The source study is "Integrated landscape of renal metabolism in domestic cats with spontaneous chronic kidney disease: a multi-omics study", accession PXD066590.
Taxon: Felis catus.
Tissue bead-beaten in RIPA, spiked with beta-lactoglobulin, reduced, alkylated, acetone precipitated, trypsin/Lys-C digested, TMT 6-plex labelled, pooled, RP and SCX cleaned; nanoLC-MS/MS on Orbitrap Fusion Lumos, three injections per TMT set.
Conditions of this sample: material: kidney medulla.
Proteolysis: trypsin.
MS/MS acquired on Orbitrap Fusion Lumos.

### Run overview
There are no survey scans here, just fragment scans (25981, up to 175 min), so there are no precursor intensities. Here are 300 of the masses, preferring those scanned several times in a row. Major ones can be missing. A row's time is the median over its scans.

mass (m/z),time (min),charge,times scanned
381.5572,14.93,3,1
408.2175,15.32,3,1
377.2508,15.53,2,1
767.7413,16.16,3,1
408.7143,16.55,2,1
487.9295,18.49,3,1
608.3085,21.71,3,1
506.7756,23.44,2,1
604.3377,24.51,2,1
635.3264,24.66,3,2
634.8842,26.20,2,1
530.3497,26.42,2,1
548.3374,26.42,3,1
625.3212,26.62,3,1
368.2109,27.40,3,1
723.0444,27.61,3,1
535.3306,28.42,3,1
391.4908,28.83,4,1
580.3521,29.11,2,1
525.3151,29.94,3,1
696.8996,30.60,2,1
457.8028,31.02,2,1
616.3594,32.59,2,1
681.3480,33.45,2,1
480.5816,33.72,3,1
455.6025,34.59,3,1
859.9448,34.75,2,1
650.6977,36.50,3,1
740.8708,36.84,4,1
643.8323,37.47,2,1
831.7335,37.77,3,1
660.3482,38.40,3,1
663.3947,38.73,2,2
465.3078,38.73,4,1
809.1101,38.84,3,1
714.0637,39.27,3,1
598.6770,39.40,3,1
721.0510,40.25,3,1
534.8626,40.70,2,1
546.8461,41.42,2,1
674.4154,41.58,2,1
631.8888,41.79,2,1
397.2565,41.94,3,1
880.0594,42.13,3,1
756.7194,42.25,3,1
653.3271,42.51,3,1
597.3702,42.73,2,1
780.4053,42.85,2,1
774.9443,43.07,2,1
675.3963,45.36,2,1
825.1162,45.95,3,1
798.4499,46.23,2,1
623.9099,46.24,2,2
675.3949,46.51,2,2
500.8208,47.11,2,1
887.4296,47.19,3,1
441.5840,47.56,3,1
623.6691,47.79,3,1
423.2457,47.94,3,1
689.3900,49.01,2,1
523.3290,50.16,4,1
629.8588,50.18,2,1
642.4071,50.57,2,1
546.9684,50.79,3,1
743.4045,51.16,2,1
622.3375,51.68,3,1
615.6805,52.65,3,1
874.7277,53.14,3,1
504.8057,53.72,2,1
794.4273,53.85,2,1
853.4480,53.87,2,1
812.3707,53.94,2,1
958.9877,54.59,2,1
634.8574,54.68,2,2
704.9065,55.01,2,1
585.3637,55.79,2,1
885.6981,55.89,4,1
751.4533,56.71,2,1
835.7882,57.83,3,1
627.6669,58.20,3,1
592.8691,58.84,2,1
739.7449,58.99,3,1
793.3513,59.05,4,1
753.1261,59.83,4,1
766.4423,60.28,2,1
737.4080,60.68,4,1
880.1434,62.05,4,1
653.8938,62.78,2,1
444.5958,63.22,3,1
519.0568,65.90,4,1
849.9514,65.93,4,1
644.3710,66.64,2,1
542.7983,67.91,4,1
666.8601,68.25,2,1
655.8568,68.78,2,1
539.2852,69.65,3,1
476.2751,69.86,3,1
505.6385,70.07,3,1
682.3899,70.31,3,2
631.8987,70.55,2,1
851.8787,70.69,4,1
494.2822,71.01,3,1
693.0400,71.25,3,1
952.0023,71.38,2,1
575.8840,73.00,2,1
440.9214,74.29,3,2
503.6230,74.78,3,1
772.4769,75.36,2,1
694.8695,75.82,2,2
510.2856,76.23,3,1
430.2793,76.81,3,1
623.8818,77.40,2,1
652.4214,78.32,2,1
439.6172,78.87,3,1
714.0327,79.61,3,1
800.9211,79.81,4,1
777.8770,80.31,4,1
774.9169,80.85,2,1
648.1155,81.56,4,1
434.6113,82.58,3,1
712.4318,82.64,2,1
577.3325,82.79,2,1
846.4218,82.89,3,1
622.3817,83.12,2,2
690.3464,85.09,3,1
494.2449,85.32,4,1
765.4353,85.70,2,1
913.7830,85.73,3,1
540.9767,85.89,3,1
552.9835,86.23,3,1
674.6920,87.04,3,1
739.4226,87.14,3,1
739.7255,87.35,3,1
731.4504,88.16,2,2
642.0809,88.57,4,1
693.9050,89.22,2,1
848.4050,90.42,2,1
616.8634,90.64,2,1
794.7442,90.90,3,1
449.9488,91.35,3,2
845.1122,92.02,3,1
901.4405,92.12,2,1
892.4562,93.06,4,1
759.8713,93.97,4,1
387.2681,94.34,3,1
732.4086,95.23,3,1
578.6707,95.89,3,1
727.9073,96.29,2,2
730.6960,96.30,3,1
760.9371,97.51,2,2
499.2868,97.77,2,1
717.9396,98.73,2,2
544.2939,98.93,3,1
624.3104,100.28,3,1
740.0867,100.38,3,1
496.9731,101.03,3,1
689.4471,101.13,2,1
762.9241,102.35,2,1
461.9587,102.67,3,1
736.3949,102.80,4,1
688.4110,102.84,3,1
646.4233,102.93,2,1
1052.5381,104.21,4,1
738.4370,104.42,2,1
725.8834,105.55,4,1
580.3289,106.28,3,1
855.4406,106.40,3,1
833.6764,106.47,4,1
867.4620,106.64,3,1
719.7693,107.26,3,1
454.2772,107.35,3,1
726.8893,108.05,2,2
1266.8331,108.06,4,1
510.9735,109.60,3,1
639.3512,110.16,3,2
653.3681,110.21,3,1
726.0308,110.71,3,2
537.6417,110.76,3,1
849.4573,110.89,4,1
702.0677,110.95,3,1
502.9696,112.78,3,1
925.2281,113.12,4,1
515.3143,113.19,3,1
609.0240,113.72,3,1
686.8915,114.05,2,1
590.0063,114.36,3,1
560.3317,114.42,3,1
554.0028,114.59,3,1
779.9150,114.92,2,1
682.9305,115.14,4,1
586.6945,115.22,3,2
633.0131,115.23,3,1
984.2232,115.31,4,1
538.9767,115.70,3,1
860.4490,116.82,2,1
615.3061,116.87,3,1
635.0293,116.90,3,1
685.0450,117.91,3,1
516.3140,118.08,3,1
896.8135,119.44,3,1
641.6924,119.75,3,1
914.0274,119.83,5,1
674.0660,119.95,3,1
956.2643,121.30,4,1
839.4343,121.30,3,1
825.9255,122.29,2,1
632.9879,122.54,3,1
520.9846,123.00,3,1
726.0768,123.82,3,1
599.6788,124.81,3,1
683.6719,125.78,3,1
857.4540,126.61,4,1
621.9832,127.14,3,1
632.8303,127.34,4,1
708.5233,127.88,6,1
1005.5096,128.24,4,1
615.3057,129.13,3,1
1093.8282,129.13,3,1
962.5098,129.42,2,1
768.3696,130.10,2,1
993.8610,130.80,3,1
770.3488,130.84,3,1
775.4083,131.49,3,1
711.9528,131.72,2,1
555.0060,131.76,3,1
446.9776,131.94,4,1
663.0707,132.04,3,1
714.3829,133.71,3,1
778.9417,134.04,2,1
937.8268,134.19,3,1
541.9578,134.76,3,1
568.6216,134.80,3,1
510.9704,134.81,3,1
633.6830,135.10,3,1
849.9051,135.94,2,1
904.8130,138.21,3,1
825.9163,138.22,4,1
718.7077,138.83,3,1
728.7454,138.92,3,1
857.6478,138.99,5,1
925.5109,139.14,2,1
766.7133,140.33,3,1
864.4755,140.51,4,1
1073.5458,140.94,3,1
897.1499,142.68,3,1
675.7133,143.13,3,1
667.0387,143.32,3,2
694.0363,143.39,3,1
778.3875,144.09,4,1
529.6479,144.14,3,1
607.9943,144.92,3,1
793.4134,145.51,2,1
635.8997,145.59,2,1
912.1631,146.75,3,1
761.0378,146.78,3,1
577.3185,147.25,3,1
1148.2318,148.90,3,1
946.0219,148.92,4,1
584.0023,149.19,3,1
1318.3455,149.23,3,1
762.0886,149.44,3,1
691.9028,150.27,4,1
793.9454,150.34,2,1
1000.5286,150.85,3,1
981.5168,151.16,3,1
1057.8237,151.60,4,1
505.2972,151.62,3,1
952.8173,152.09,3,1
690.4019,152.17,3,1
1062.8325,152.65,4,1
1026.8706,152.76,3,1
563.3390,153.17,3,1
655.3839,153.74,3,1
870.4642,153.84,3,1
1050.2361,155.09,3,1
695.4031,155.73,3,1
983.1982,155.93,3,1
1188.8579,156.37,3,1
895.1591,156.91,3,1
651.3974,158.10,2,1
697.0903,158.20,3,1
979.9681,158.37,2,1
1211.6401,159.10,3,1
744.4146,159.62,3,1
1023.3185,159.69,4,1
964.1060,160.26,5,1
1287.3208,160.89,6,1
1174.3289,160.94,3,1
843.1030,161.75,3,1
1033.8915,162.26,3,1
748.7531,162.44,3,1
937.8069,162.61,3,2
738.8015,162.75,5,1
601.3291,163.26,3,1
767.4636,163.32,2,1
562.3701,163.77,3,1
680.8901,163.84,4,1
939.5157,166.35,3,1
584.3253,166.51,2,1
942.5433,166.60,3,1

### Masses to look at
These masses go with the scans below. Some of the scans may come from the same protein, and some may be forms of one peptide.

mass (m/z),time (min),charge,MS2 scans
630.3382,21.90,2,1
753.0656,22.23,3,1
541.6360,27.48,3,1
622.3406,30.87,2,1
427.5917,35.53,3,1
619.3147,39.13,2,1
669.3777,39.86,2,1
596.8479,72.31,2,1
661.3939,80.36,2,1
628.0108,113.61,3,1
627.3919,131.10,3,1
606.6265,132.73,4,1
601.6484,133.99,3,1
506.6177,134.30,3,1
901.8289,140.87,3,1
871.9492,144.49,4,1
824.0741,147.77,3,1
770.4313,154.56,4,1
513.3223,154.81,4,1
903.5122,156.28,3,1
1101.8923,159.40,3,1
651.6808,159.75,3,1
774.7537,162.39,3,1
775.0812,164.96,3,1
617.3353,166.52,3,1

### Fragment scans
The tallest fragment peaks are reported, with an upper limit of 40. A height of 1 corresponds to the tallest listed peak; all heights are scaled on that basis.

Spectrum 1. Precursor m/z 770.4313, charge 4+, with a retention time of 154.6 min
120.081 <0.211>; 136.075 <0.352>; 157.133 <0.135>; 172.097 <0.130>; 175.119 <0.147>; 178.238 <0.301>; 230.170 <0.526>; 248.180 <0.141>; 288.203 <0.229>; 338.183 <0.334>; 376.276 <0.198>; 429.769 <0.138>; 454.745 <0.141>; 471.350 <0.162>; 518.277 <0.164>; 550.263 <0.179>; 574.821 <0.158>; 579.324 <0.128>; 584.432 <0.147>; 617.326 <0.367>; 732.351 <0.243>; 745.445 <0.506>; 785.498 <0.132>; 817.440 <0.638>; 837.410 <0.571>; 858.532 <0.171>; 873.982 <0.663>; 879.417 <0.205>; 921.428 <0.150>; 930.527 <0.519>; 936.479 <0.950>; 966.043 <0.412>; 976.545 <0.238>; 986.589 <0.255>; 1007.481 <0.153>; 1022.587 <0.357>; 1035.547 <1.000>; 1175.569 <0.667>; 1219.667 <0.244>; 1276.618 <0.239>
Assignment: ALSGHLEEVVLALLK[+229.1629]TPAQFDAEELR
ID confidence: 99%
Ions assigned:
175.119: y1
288.203: y2
617.326: y5
732.351: y6
879.417: y7
1007.481: y8
1175.569: y10
1276.618: y11
817.440: y12++
873.982: y13++
930.527: y14++
966.043: y15++
1022.587: y16++
579.324: b6
837.410: b8
936.479: b9
1035.547: b10
518.277: b10++
574.821: b11++
1219.667: b12
157.133: a2
471.350: int(LK[+229.1629])
584.432: int(LLK[+229.1629])
120.081: immonium F
230.170: tag ion

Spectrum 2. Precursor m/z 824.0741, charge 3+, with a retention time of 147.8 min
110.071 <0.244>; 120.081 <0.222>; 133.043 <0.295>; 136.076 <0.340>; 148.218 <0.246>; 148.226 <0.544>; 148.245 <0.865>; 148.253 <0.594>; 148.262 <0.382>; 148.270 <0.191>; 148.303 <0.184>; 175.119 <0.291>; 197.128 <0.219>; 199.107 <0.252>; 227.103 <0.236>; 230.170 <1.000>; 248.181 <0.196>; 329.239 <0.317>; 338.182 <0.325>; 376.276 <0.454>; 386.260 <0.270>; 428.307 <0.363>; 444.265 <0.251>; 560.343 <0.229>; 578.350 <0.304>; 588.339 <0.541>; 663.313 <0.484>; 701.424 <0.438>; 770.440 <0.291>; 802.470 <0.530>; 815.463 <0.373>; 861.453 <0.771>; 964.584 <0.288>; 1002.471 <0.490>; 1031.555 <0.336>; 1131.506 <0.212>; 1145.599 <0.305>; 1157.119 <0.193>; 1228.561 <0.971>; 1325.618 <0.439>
Assignment: [+229.1629]-VVC[+57.0215]IC[+57.0215]LGNPPETFTWEYR
ID confidence: 99%
Ions assigned:
175.119: y1
338.182: y2
1002.471: y7
1131.506: y8
1228.561: y9
1325.618: y10
663.313: y10++
329.239: b1
428.307: b2
588.339: b3
701.424: b4
861.453: b5
1031.555: b7
1145.599: b8
560.343: a3
199.107: int(PE-CO)
227.103: int(PE)
120.081: immonium F
133.043: immonium C(cam)
136.076: immonium Y
230.170: tag ion

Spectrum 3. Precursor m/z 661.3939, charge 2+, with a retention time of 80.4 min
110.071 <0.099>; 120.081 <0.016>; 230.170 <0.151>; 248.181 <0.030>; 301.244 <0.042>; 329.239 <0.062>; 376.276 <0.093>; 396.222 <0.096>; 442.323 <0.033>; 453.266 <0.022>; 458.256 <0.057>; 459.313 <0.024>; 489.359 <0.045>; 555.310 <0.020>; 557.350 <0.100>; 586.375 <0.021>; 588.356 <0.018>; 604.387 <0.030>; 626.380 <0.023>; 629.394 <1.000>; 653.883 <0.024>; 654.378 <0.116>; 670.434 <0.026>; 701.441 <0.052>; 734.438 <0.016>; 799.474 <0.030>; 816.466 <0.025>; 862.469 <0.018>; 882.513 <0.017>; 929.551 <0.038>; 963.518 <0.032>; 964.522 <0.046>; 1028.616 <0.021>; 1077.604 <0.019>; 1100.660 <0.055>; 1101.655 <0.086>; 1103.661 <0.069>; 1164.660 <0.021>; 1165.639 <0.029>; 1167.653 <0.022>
Assignment: [+229.1629]-VLDLEM[+15.9949]K[+229.1629]
ID confidence: 90%
Ions assigned:
376.276: y1
329.239: b1
442.323: b2
557.350: b3
670.434: b4
799.474: b5
459.313: y2-CH4SO
588.356: y3-CH4SO
701.441: y4-CH4SO
816.466: y5-CH4SO
929.551: y6-CH4SO
882.513: b6-CH4SO
301.244: a1
629.394: parent-CH4SO++
230.170: tag ion
Further peaks fit a co-eluting peptide: [+229.1629]-NNPVHLITEEDLK[+229.1629]/3 at m/z 660.71, with b2 458.256, y2 489.359, b3 555.310, y3 604.387, b4 654.378, y5 862.469, y6 963.518

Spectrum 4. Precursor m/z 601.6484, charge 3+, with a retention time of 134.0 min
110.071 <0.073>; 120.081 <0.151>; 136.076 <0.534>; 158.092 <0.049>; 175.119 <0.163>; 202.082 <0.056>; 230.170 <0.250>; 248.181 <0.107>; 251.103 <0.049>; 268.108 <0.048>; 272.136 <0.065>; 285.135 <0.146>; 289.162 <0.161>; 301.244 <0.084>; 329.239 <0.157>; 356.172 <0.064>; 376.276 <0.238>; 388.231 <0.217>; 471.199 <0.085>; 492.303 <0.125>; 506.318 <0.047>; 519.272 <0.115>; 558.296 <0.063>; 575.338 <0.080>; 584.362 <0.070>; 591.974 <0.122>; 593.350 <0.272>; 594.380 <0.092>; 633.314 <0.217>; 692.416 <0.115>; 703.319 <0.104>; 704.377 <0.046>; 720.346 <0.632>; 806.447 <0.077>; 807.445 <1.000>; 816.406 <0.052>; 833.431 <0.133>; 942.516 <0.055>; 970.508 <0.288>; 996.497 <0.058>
Assignment: [+229.1629]-VYTVDYLSNMVGGR
ID confidence: 99%
Ions assigned:
175.119: y1
289.162: y3
388.231: y4
519.272: y5
633.314: y6
720.346: y7
833.431: y8
996.497: y9
329.239: b1
492.303: b2
593.350: b3
692.416: b4
807.445: b5
970.508: b6
158.092: y1-NH3
272.136: y3-NH3
703.319: y7-NH3
816.406: y8-NH3
575.338: b3-H2O
301.244: a1
942.516: a6
202.082: int(SN)
136.076: immonium Y
230.170: tag ion

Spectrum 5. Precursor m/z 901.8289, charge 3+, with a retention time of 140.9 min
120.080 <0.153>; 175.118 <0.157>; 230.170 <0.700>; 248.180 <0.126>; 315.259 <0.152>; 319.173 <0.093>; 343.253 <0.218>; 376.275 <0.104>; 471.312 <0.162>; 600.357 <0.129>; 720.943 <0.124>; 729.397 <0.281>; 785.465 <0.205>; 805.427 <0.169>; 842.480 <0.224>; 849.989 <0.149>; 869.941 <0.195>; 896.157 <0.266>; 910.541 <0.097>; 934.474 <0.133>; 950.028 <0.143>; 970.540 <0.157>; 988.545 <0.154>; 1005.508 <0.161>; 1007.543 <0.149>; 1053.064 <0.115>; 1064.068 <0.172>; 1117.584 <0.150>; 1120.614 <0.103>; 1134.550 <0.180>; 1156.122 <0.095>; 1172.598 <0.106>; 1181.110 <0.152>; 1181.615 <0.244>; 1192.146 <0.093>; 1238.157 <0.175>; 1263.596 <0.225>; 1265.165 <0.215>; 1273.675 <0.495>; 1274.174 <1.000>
Assignment: [+229.1629]-LQEEIQLK[+229.1629]EEAENNLAAFR
ID confidence: 99%
Ions assigned:
175.118: y1
805.427: y7
934.474: y8
1005.508: y9
1134.550: y10
1263.596: y11
1181.110: y18++
343.253: b1
471.312: b2
600.357: b3
729.397: b4
842.480: b5
970.540: b6
720.943: b8++
785.465: b9++
849.989: b10++
950.028: b12++
1064.068: b14++
1120.614: b15++
1156.122: b16++
1172.598: y18-NH3++
315.259: a1
896.157: parent-NH3+++
120.080: immonium F
230.170: tag ion
1181.615: y18++ iso1

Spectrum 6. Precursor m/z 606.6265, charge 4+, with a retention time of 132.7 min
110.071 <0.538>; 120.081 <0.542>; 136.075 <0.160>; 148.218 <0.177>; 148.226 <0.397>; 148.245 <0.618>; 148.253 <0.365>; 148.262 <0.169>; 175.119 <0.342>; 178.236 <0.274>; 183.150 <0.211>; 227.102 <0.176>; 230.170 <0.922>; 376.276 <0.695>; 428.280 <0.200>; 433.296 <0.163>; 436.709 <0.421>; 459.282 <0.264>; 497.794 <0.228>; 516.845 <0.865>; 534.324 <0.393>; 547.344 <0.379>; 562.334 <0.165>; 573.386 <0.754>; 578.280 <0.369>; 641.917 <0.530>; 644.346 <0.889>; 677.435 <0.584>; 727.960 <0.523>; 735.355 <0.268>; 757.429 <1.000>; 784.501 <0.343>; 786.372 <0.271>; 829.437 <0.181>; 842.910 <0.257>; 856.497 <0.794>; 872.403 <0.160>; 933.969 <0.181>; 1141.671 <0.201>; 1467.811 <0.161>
Assignment: [+229.1629]-IGEDIVITAHILK[+229.1629]EGK[+229.1629]
ID confidence: 99%
Ions assigned:
376.276: y1
433.296: y2
516.845: y5++
573.386: y6++
641.917: y7++
428.280: y7+++
677.435: y8++
727.960: y9++
784.501: y10++
644.346: b4
757.429: b5
856.497: b6
1141.671: b9
110.071: immonium H
230.170: tag ion

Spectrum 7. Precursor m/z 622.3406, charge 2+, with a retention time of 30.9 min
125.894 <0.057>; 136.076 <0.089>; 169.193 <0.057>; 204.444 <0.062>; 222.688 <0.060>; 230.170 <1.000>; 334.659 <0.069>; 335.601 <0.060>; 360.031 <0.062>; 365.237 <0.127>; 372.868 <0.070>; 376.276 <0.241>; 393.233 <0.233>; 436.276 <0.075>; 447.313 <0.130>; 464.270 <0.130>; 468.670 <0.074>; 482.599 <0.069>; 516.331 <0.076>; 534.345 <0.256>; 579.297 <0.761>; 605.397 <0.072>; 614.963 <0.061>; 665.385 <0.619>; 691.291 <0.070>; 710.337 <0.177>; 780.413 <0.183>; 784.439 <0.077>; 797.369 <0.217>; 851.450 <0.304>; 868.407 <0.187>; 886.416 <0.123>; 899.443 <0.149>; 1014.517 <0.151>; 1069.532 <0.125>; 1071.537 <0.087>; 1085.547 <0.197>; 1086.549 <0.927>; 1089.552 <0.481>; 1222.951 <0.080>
Assignment: [+229.1629]-YADMSAK[+229.1629]
ID confidence: 99%
Ions assigned:
376.276: y1
447.313: y2
534.345: y3
665.385: y4
780.413: y5
851.450: y6
393.233: b1
464.270: b2
579.297: b3
710.337: b4
797.369: b5
868.407: b6
516.331: y3-H2O
365.237: a1
436.276: a2
136.076: immonium Y
230.170: tag ion

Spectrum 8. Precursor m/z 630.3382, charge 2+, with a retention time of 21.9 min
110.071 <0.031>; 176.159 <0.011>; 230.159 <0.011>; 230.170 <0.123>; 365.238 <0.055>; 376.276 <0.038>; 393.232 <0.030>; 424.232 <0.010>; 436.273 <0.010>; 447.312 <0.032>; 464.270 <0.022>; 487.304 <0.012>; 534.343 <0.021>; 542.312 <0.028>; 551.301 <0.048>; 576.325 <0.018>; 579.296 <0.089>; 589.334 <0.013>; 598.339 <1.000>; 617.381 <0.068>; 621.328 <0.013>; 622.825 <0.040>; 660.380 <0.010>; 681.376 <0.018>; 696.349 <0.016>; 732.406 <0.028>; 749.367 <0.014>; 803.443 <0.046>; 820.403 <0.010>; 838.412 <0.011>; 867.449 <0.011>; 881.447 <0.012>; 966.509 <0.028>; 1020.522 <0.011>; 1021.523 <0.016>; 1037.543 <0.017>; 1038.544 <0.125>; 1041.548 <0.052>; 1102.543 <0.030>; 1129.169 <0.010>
Relative to scan 7, this peptide measures about 16.00 Da heavier. Recurring here: that scan's b1, b2, b3, y1, y2 and y3. Shifted by that mass: scan 7's y4 to 681.376, y6 to 867.449.
Assignment: [+229.1629]-YADM[+15.9949]SAK[+229.1629]
ID confidence: 99%
Ions assigned:
376.276: y1
447.312: y2
534.343: y3
681.376: y4
867.449: y6
393.232: b1
464.270: b2
579.296: b3
617.381: y4-CH4SO
732.406: y5-CH4SO
803.443: y6-CH4SO
749.367: b5-CH4SO
820.403: b6-CH4SO
365.238: a1
436.273: a2
551.301: a3
598.339: parent-CH4SO++
621.328: parent-H2O++
230.170: tag ion

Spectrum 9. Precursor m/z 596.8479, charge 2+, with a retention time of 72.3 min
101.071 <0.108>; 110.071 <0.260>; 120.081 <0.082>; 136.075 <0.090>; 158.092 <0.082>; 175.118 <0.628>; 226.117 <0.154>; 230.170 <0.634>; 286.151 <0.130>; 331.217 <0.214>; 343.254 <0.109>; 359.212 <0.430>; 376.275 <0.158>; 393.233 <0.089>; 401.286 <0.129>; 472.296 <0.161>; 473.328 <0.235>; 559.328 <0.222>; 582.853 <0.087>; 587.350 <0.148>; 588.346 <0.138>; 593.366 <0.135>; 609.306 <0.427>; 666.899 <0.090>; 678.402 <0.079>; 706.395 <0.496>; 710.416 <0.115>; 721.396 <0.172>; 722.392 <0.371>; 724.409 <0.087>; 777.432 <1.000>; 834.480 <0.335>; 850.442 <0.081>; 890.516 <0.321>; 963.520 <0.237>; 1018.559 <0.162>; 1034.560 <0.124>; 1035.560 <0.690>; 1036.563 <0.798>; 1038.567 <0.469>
Assignment: [+229.1629]-EISFAIQR
ID confidence: 99%
Ions assigned:
175.118: y1
721.396: y6
834.480: y7
359.212: b1
472.296: b2
559.328: b3
706.395: b4
777.432: b5
890.516: b6
158.092: y1-NH3
286.151: y2-NH3
331.217: a1
678.402: a4
101.071: immonium Q
120.081: immonium F
230.170: tag ion

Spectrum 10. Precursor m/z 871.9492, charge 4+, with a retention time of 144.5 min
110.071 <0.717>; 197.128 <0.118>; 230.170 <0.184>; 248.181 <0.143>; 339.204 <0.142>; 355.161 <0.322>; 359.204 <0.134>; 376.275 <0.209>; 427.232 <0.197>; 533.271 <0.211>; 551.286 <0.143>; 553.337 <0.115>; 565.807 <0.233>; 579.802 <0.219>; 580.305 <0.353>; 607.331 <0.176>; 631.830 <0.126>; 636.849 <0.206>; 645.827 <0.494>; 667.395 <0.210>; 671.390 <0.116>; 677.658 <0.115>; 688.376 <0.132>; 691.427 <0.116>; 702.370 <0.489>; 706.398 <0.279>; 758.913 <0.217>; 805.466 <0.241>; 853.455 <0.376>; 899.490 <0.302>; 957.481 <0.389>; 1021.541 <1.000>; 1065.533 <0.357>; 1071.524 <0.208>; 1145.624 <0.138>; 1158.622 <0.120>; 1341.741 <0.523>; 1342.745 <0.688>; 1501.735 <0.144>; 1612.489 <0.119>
Assignment: [+229.1629]-MQHLNPDPQLIPEQITTDINPEC[+57.0215]LVSPR
ID confidence: 90%
Ions assigned:
359.204: y3
957.481: y8
1071.524: y9
1501.735: y13
853.455: b5
427.232: b5++
1065.533: b7
533.271: b7++
645.827: b9++
702.370: b10++
758.913: b11++
339.204: int(PQL)
355.161: int(PEQ)
551.286: int(PDPQL)
110.071: immonium H
230.170: tag ion

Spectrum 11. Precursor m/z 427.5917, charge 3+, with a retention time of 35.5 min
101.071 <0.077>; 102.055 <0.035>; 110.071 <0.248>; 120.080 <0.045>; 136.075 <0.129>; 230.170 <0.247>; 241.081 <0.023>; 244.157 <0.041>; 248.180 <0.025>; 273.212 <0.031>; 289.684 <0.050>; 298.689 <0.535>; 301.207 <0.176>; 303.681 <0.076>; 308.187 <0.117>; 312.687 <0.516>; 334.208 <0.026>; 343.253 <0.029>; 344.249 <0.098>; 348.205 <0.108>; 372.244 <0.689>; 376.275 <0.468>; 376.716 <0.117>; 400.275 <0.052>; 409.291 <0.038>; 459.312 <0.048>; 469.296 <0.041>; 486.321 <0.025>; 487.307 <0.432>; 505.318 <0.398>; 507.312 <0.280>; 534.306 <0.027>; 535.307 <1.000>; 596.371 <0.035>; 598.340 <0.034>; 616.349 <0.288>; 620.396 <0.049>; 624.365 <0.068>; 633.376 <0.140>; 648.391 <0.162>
Assignment: [+229.1629]-AAYLQEK[+229.1629]
ID confidence: 98%
Ions assigned:
376.275: y1
505.318: y2
633.376: y3
301.207: b1
372.244: b2
535.307: b3
648.391: b4
487.307: y2-H2O
244.157: y2-H2O++
616.349: y3-NH3
308.187: y3-H2O++
273.212: a1
344.249: a2
507.312: a3
620.396: a4
101.071: immonium Q
102.055: immonium E
136.075: immonium Y
230.170: tag ion

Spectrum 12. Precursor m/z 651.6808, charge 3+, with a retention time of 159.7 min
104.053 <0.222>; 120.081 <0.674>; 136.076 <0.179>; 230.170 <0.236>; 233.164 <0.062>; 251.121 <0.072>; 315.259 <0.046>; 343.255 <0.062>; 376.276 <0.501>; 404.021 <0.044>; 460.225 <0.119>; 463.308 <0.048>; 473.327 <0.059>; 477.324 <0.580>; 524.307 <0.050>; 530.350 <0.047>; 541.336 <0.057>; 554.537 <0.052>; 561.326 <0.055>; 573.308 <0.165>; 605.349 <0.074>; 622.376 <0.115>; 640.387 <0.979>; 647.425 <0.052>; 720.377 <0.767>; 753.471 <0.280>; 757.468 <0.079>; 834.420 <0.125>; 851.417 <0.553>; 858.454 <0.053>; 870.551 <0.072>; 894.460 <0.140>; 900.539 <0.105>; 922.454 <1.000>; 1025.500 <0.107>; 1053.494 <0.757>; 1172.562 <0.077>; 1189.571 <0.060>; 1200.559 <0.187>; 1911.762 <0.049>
Assignment: [+229.1629]-LFDDMAMFIYTK[+229.1629]
ID confidence: 99%
Ions assigned:
376.276: y1
477.324: y2
640.387: y3
753.471: y4
900.539: y5
343.255: b1
605.349: b3
720.377: b4
851.417: b5
922.454: b6
1053.494: b7
1200.559: b8
622.376: y3-H2O
315.259: a1
894.460: a6
1025.500: a7
1172.562: a8
104.053: immonium M
120.081: immonium F
136.076: immonium Y
230.170: tag ion

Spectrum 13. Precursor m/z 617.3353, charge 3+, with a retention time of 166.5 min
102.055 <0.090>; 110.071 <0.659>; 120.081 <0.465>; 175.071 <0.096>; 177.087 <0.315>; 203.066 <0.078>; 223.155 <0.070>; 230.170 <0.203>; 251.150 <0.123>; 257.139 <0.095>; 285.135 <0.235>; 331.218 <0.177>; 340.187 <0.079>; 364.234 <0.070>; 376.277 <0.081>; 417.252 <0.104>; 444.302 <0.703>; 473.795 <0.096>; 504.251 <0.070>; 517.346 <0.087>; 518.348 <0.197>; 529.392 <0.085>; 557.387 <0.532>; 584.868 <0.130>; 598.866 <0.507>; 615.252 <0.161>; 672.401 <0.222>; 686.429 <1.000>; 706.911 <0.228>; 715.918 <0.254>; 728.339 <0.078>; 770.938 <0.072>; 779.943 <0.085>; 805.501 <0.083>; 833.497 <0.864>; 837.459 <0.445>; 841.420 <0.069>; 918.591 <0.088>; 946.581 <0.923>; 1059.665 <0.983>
Assignment: [+229.1629]-TLIEFLLHFSQDSA
ID confidence: 99%
Ions assigned:
177.087: y2
331.218: b1
444.302: b2
557.387: b3
686.429: b4
833.497: b5
946.581: b6
1059.665: b7
598.866: b8++
672.401: b9++
715.918: b10++
779.943: b11++
837.459: b12++
706.911: b10-H2O++
770.938: b11-H2O++
529.392: a3
805.501: a5
918.591: a6
175.071: int(DS-CO)
203.066: int(DS)
223.155: int(LH-CO)
251.150: int(LH)
257.139: int(HF-CO)
285.135: int(HF)
364.234: int(LLH)
102.055: immonium E
110.071: immonium H
120.081: immonium F
230.170: tag ion

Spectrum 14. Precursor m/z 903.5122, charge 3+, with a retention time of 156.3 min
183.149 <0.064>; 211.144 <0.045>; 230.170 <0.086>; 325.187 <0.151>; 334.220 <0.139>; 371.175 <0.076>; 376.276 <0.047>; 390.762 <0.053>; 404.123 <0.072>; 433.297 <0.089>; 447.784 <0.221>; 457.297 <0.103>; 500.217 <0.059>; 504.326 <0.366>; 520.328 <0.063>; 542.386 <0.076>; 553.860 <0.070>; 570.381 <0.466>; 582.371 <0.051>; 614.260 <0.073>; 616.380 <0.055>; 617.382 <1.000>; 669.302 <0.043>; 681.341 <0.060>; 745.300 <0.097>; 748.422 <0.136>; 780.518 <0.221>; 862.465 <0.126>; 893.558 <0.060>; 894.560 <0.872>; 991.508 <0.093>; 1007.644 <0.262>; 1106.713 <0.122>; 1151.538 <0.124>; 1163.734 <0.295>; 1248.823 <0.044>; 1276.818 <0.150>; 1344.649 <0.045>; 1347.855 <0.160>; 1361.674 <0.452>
Assignment: [+229.1629]-LNLPINIVGLAPLC[+57.0215]ENMPSGK[+229.1629]
ID confidence: 99%
Ions assigned:
376.276: y1
433.297: y2
520.328: y3
617.382: y4
748.422: y5
862.465: y6
991.508: y7
1151.538: y8
1361.674: y10
681.341: y10++
457.297: b2
570.381: b3
780.518: b5
894.560: b6
1007.644: b7
1106.713: b8
1163.734: b9
1276.818: b10
1347.855: b11
1344.649: y10-NH3
542.386: a3
1248.823: a10
183.149: int(LP-CO)
211.144: int(LP)
325.187: int(NLP)
371.175: int(PLC[+57.0215])
404.123: int(C[+57.0215]EN)
500.217: int(PLC[+57.0215]E)
614.260: int(PLC[+57.0215]EN)
745.300: int(PLC[+57.0215]ENM)
230.170: tag ion

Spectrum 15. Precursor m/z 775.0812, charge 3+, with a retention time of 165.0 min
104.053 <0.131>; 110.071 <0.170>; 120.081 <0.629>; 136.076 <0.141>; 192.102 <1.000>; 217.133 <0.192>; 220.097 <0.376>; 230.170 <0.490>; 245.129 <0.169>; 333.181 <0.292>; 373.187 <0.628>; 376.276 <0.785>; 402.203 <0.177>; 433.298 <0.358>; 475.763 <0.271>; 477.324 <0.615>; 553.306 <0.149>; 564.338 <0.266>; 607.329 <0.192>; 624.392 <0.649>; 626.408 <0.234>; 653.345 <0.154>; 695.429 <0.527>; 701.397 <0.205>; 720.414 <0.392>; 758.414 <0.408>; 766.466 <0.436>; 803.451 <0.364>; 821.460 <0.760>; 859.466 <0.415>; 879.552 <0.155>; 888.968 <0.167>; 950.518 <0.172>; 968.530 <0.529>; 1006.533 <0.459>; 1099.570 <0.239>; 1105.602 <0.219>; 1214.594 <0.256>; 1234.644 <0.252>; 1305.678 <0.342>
Assignment: [+229.1629]-TEFLTFMN[+0.9840]TELAAFTK[+229.1629]
ID confidence: 98%
Ions assigned:
376.276: y1
477.324: y2
624.392: y3
695.429: y4
766.466: y5
879.552: y6
607.329: b3
720.414: b4
821.460: b5
968.530: b6
1099.570: b7
1214.594: b8
803.451: b5-H2O
950.518: b6-H2O
104.053: immonium M
120.081: immonium F
230.170: tag ion

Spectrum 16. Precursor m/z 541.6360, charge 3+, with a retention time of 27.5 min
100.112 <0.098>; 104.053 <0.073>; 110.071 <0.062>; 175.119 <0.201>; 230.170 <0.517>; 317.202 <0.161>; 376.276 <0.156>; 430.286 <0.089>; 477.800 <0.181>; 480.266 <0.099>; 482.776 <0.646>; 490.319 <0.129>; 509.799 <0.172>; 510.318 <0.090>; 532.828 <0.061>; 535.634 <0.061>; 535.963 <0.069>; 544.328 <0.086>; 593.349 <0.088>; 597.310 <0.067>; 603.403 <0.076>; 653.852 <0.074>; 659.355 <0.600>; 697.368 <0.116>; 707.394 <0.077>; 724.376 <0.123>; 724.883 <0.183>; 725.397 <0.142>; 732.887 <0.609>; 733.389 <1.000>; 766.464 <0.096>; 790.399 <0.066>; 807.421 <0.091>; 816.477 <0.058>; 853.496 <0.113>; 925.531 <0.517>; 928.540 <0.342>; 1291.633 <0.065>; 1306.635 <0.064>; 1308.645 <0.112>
Assignment: [+229.1629]-SLNDMTAK[+229.1629]ER
ID confidence: 99%
Ions assigned:
175.119: y1
482.776: y6++
597.310: y8++
653.852: y9++
317.202: b1
430.286: b2
544.328: b3
659.355: b4
790.399: b5
816.477: y5-NH3
535.634: parent-H2O+++
535.963: parent-NH3+++
104.053: immonium M
230.170: tag ion

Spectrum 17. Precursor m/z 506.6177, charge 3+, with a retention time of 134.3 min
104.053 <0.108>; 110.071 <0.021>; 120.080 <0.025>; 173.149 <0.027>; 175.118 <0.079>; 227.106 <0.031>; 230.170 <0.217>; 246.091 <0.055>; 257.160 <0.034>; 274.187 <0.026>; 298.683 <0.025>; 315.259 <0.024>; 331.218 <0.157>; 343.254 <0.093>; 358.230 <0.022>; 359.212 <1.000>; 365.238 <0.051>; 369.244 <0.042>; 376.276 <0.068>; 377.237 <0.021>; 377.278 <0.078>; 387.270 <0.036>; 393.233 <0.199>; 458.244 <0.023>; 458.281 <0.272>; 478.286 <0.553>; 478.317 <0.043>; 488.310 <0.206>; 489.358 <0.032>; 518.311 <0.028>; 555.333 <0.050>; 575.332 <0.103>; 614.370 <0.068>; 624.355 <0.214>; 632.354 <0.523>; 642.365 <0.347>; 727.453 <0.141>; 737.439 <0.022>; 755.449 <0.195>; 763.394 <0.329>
Assignment: [+229.1629]-IDPSIMGGMIVR
ID confidence: 99%
Ions assigned:
175.118: y1
274.187: y2
387.270: y3
518.311: y4
575.332: y5
632.354: y6
763.394: y7
343.254: b1
458.281: b2
555.333: b3
642.365: b4
755.449: b5
257.160: y2-NH3
624.355: b4-H2O
737.439: b5-H2O
315.259: a1
614.370: a4
727.453: a5
246.091: int(MGG)
104.053: immonium M
230.170: tag ion

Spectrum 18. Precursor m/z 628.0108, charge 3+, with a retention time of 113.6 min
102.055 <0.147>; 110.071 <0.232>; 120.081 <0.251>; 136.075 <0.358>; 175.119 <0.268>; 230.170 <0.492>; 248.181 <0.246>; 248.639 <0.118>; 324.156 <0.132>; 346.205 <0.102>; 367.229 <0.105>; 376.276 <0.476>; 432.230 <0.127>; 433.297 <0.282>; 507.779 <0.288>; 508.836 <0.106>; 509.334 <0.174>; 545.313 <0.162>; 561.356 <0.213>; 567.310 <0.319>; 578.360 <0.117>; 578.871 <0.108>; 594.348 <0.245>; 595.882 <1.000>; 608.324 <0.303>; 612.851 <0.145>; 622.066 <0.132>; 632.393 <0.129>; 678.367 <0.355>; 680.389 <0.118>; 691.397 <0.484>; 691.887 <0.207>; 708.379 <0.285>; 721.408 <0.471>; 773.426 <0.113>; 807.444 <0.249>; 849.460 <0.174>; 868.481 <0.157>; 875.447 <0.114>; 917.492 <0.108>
Assignment: [+229.1629]-NTYIFPPEPSMK[+229.1629]
ID confidence: 99%
Ions assigned:
376.276: y1
594.348: y3
691.397: y4
346.205: y4++
917.492: y6
507.779: y7++
608.324: b3
721.408: b4
868.481: b5
324.156: int(PPE)
102.055: immonium E
120.081: immonium F
136.075: immonium Y
230.170: tag ion

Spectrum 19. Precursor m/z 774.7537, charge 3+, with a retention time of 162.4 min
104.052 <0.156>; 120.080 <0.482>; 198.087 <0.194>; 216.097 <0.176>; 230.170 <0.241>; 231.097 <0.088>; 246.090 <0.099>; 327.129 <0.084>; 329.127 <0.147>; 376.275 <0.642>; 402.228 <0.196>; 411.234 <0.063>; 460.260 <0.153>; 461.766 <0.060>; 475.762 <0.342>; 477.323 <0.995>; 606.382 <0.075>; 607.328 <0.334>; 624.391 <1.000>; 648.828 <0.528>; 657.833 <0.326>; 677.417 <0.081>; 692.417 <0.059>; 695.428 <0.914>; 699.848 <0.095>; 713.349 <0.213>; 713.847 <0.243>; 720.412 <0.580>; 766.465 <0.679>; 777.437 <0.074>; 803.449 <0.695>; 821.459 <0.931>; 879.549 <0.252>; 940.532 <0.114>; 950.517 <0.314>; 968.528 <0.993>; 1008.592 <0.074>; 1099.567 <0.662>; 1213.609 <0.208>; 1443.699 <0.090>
Against scan 15, this peptide measures about 0.98 Da lighter. Shared peaks include that scan's b6, b7, y1, y2, y3, y4, y5 and y6. Shifted by that mass: that scan's b8 to 1213.609.
Assignment: [+229.1629]-TEFLTFMNTELAAFTK[+229.1629]
ID confidence: 99%
Ions assigned:
376.275: y1
477.323: y2
624.391: y3
695.428: y4
766.465: y5
879.549: y6
1008.592: y7
460.260: b2
607.328: b3
720.412: b4
821.459: b5
968.528: b6
1099.567: b7
1213.609: b8
1443.699: b10
606.382: y3-H2O
677.417: y4-H2O
803.449: b5-H2O
950.517: b6-H2O
692.417: a4
940.532: a6
198.087: int(NT-H2O)
216.097: int(NT)
231.097: int(TE)
246.090: int(MN)
104.052: immonium M
120.080: immonium F
230.170: tag ion

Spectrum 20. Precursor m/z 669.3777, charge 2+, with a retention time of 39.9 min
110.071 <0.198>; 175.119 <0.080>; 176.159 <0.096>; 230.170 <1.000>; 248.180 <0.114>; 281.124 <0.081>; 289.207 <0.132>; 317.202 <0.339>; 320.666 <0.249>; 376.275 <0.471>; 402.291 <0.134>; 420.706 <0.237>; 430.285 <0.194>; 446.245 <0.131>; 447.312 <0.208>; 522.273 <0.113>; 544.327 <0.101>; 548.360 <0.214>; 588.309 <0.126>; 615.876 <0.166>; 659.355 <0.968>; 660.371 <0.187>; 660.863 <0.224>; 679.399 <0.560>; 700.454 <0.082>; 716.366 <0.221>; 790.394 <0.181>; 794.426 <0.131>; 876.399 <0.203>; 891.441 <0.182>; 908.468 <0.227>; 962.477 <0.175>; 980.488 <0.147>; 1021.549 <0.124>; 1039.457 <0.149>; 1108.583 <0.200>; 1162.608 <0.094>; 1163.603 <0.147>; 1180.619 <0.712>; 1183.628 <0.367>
Relative to scan 16, the neutral mass is about 285.15 Da lighter. Recurring here: that scan's b1, b2, b3, b4 and b5.
Assignment: [+229.1629]-SLNDMTAK[+229.1629]
ID confidence: 99%
Ions assigned:
376.275: y1
447.312: y2
548.360: y3
679.399: y4
794.426: y5
908.468: y6
1021.549: y7
317.202: b1
430.285: b2
544.327: b3
659.355: b4
790.394: b5
891.441: b6
962.477: b7
289.207: a1
402.291: a2
660.371: parent-H2O++
660.863: parent-NH3++
230.170: tag ion

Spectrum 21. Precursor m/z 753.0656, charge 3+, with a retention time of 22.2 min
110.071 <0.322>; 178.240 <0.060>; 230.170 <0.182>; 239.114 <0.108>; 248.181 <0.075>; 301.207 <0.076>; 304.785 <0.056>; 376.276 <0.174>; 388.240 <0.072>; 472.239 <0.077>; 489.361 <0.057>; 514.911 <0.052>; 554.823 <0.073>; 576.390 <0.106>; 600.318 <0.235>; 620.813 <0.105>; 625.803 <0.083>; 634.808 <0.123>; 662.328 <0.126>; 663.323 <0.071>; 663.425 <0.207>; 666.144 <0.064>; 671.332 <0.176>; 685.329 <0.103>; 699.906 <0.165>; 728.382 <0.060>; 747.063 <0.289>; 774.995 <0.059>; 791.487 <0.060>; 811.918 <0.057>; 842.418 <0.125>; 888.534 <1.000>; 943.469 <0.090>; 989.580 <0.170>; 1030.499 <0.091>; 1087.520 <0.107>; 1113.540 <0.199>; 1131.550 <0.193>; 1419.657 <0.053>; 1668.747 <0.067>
Assignment: [+229.1629]-ASPDQNTSTHTPQSSLK[+229.1629]
ID confidence: 99%
Ions assigned:
376.276: y1
489.361: y2
576.390: y3
663.425: y4
791.487: y5
888.534: y6
989.580: y7
301.207: b1
388.240: b2
600.318: b4
728.382: b5
842.418: b6
943.469: b7
1030.499: b8
1131.550: b9
634.808: b10++
685.329: b11++
554.823: y8-H2O++
1113.540: b9-H2O
625.803: b10-H2O++
747.063: parent-H2O+++
239.114: int(TH)
110.071: immonium H
230.170: tag ion

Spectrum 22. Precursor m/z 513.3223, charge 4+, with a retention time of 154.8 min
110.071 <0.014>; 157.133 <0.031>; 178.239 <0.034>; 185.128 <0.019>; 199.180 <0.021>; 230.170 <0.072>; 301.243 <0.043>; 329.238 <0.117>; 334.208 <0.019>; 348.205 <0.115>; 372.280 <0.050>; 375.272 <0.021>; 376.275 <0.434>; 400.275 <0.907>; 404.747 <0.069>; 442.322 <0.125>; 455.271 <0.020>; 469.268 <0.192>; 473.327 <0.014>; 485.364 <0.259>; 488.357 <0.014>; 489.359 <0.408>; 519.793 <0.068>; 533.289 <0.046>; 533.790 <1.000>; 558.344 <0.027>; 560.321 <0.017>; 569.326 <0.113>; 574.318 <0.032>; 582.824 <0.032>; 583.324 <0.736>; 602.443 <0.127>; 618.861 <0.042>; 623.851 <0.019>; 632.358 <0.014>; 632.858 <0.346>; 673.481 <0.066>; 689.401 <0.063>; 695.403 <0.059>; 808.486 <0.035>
Assignment: [+229.1629]-ALSGHLEEVVLALLK[+229.1629]
ID confidence: 99%
Ions assigned:
376.275: y1
489.359: y2
602.443: y3
673.481: y4
558.344: b4
695.403: b5
348.205: b5++
808.486: b6
404.747: b6++
469.268: b7++
533.790: b8++
583.324: b9++
632.858: b10++
689.401: b11++
574.318: b9-H2O++
623.851: b10-H2O++
473.327: a3
157.133: int(LA-CO)
185.128: int(LA)
110.071: immonium H
230.170: tag ion

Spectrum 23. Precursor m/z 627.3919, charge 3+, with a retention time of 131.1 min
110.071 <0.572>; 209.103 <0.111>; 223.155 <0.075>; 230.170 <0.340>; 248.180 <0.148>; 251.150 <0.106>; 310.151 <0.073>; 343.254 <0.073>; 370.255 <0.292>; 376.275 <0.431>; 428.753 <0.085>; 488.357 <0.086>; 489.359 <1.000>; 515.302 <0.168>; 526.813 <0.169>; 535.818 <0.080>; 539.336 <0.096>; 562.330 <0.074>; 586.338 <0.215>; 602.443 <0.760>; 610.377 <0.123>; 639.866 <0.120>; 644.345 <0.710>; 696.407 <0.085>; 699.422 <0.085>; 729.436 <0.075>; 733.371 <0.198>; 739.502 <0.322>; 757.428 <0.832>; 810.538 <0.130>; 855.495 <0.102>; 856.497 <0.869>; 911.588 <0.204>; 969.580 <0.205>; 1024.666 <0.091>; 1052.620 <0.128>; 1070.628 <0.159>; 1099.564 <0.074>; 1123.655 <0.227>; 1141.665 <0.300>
Relative to scan 6, this peptide measures about 543.32 Da lighter. Shared peaks include that scan's b4, b5, b6, b9 and y1. Moved by the same mass, divided by the ion's charge: scan 6's y7++ to 370.255 (y4++ here).
Assignment: [+229.1629]-IGEDIVITAHILK[+229.1629]
ID confidence: 98%
Ions assigned:
376.275: y1
489.359: y2
602.443: y3
739.502: y4
370.255: y4++
810.538: y5
911.588: y6
1024.666: y7
343.254: b1
644.345: b4
757.428: b5
856.497: b6
969.580: b7
1070.628: b8
1141.665: b9
639.866: b10++
696.407: b11++
1052.620: b8-H2O
1123.655: b9-H2O
729.436: a5
209.103: int(AH)
223.155: int(HI-CO)
251.150: int(HI)
310.151: int(TAH)
110.071: immonium H
230.170: tag ion

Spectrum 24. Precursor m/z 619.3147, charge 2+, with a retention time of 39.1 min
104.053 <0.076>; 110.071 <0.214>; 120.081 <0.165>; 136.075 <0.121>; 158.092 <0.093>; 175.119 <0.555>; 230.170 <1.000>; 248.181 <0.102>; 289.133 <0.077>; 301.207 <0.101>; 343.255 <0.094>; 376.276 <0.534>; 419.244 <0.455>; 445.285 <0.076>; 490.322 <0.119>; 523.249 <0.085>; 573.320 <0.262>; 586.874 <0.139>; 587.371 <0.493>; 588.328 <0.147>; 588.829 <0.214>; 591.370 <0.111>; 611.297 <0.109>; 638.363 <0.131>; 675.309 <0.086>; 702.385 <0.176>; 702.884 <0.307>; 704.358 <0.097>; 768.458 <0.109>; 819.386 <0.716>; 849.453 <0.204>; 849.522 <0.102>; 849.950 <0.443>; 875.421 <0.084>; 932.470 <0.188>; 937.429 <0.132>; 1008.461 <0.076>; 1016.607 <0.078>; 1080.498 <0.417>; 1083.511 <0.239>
Assignment: [+229.1629]-ASANMDLMR
ID confidence: 99%
Ions assigned:
175.119: y1
419.244: y3
937.429: y8
301.207: b1
573.320: b4
704.358: b5
819.386: b6
932.470: b7
158.092: y1-NH3
289.133: y2-NH3
104.053: immonium M
230.170: tag ion

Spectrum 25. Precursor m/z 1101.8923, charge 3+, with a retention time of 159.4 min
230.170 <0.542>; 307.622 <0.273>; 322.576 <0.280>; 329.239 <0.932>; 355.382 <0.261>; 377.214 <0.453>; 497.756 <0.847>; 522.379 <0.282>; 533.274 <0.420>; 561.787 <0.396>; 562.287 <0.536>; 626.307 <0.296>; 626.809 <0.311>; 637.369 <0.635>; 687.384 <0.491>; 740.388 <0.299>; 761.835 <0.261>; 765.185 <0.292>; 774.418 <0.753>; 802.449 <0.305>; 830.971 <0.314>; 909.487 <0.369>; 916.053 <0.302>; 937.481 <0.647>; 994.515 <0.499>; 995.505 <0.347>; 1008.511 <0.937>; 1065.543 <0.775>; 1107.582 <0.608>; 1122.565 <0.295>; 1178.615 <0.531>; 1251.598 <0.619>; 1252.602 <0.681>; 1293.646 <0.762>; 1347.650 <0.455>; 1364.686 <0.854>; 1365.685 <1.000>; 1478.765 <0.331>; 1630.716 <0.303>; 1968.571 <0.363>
Assignment: [+229.1629]-VPSSSSYGAGELLDFSLADAVNQEFLTTR
ID confidence: 99%
Ions assigned:
377.214: y3
637.369: y5
1008.511: y8
1107.582: y9
1178.615: y10
1293.646: y11
329.239: b1
687.384: b5
774.418: b6
937.481: b7
994.515: b8
1065.543: b9
1122.565: b10
1251.598: b11
1364.686: b12
1347.650: y12-NH3
909.487: a7
230.170: tag ion
1252.602: b11 iso1
1365.685: b12 iso1

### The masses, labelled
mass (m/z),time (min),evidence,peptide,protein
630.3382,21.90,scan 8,[+229.1629]-YADM[+15.9949]SAK[+229.1629],ATP5PO
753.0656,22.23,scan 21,[+229.1629]-ASPDQNTSTHTPQSSLK[+229.1629],CLINT1
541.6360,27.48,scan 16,[+229.1629]-SLNDMTAK[+229.1629]ER,ATP5PO
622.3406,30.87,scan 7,[+229.1629]-YADMSAK[+229.1629],ATP5PO
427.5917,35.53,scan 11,[+229.1629]-AAYLQEK[+229.1629],ANXA1
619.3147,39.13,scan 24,[+229.1629]-ASANMDLMR,LAP3
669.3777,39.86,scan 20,[+229.1629]-SLNDMTAK[+229.1629],ATP5PO
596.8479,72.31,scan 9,[+229.1629]-EISFAIQR,MMUT
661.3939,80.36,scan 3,[+229.1629]-VLDLEM[+15.9949]K[+229.1629],ANXA1
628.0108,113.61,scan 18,[+229.1629]-NTYIFPPEPSMK[+229.1629],MMUT
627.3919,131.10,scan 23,[+229.1629]-IGEDIVITAHILK[+229.1629],ACOT13
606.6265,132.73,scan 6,[+229.1629]-IGEDIVITAHILK[+229.1629]EGK[+229.1629],ACOT13
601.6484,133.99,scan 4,[+229.1629]-VYTVDYLSNMVGGR,BLMH
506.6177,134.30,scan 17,[+229.1629]-IDPSIMGGMIVR,ATP5PO
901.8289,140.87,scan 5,[+229.1629]-LQEEIQLK[+229.1629]EEAENNLAAFR,DES
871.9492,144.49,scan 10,[+229.1629]-MQHLNPDPQLIPEQITTDINPEC[+57.0215]LVSPR,FERMT2
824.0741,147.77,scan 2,[+229.1629]-VVC[+57.0215]IC[+57.0215]LGNPPETFTWEYR,BLMH
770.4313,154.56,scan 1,ALSGHLEEVVLALLK[+229.1629]TPAQFDAEELR,ANXA1
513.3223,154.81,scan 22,[+229.1629]-ALSGHLEEVVLALLK[+229.1629],ANXA1
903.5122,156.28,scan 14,[+229.1629]-LNLPINIVGLAPLC[+57.0215]ENMPSGK[+229.1629],LAP3
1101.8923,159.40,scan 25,[+229.1629]-VPSSSSYGAGELLDFSLADAVNQEFLTTR,DES
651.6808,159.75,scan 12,[+229.1629]-LFDDMAMFIYTK[+229.1629],PEX11G
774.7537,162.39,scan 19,[+229.1629]-TEFLTFMNTELAAFTK[+229.1629],S100A11
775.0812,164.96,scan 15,[+229.1629]-TEFLTFMN[+0.9840]TELAAFTK[+229.1629],S100A11
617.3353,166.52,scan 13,[+229.1629]-TLIEFLLHFSQDSA,LAP3

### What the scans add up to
- Scans 1, 3, 11 and 22: 4 peptides of Annexin (ANXA1, A0ABI7YAP7). These scans cover residues 101-107, 118-143 and 270-276 of its 364 residues.
- Scans 2 and 4: 2 peptides of Bleomycin hydrolase (BLMH, A0ABI8A9U7). These scans cover residues 219-236 and 283-296 of its 445 residues.
- Scans 5 and 25: 2 peptides of Desmin (DES, A0ABI7XZW9). These scans cover residues 121-149 and 238-256 of its 514 residues.
- Scans 6 and 23: 2 peptides of Thioesterase domain-containing protein (ACOT13, A0ABI7ZDU6). These scans cover residues 96-111 of its 145 residues.
- Scans 7, 8, 16, 17 and 20: 4 peptides of ATP synthase peripheral stalk subunit OSCP, mitochondrial (ATP5PO, A0ABI7YNG7). These scans cover residues 91-100, 177-188 and 193-199 of its 214 residues.
- Scans 9 and 18: 2 peptides of Methylmalonyl-CoA mutase, mitochondrial (MMUT, A0ABI7YG47). These scans cover residues 229-240 and 596-603 of its 769 residues.
- Scans 13, 14 and 24: 3 peptides of Cytosol aminopeptidase (LAP3, A0ABI7ZFA4). These scans cover residues 295-303, 322-342 and 506-519 of its 519 residues.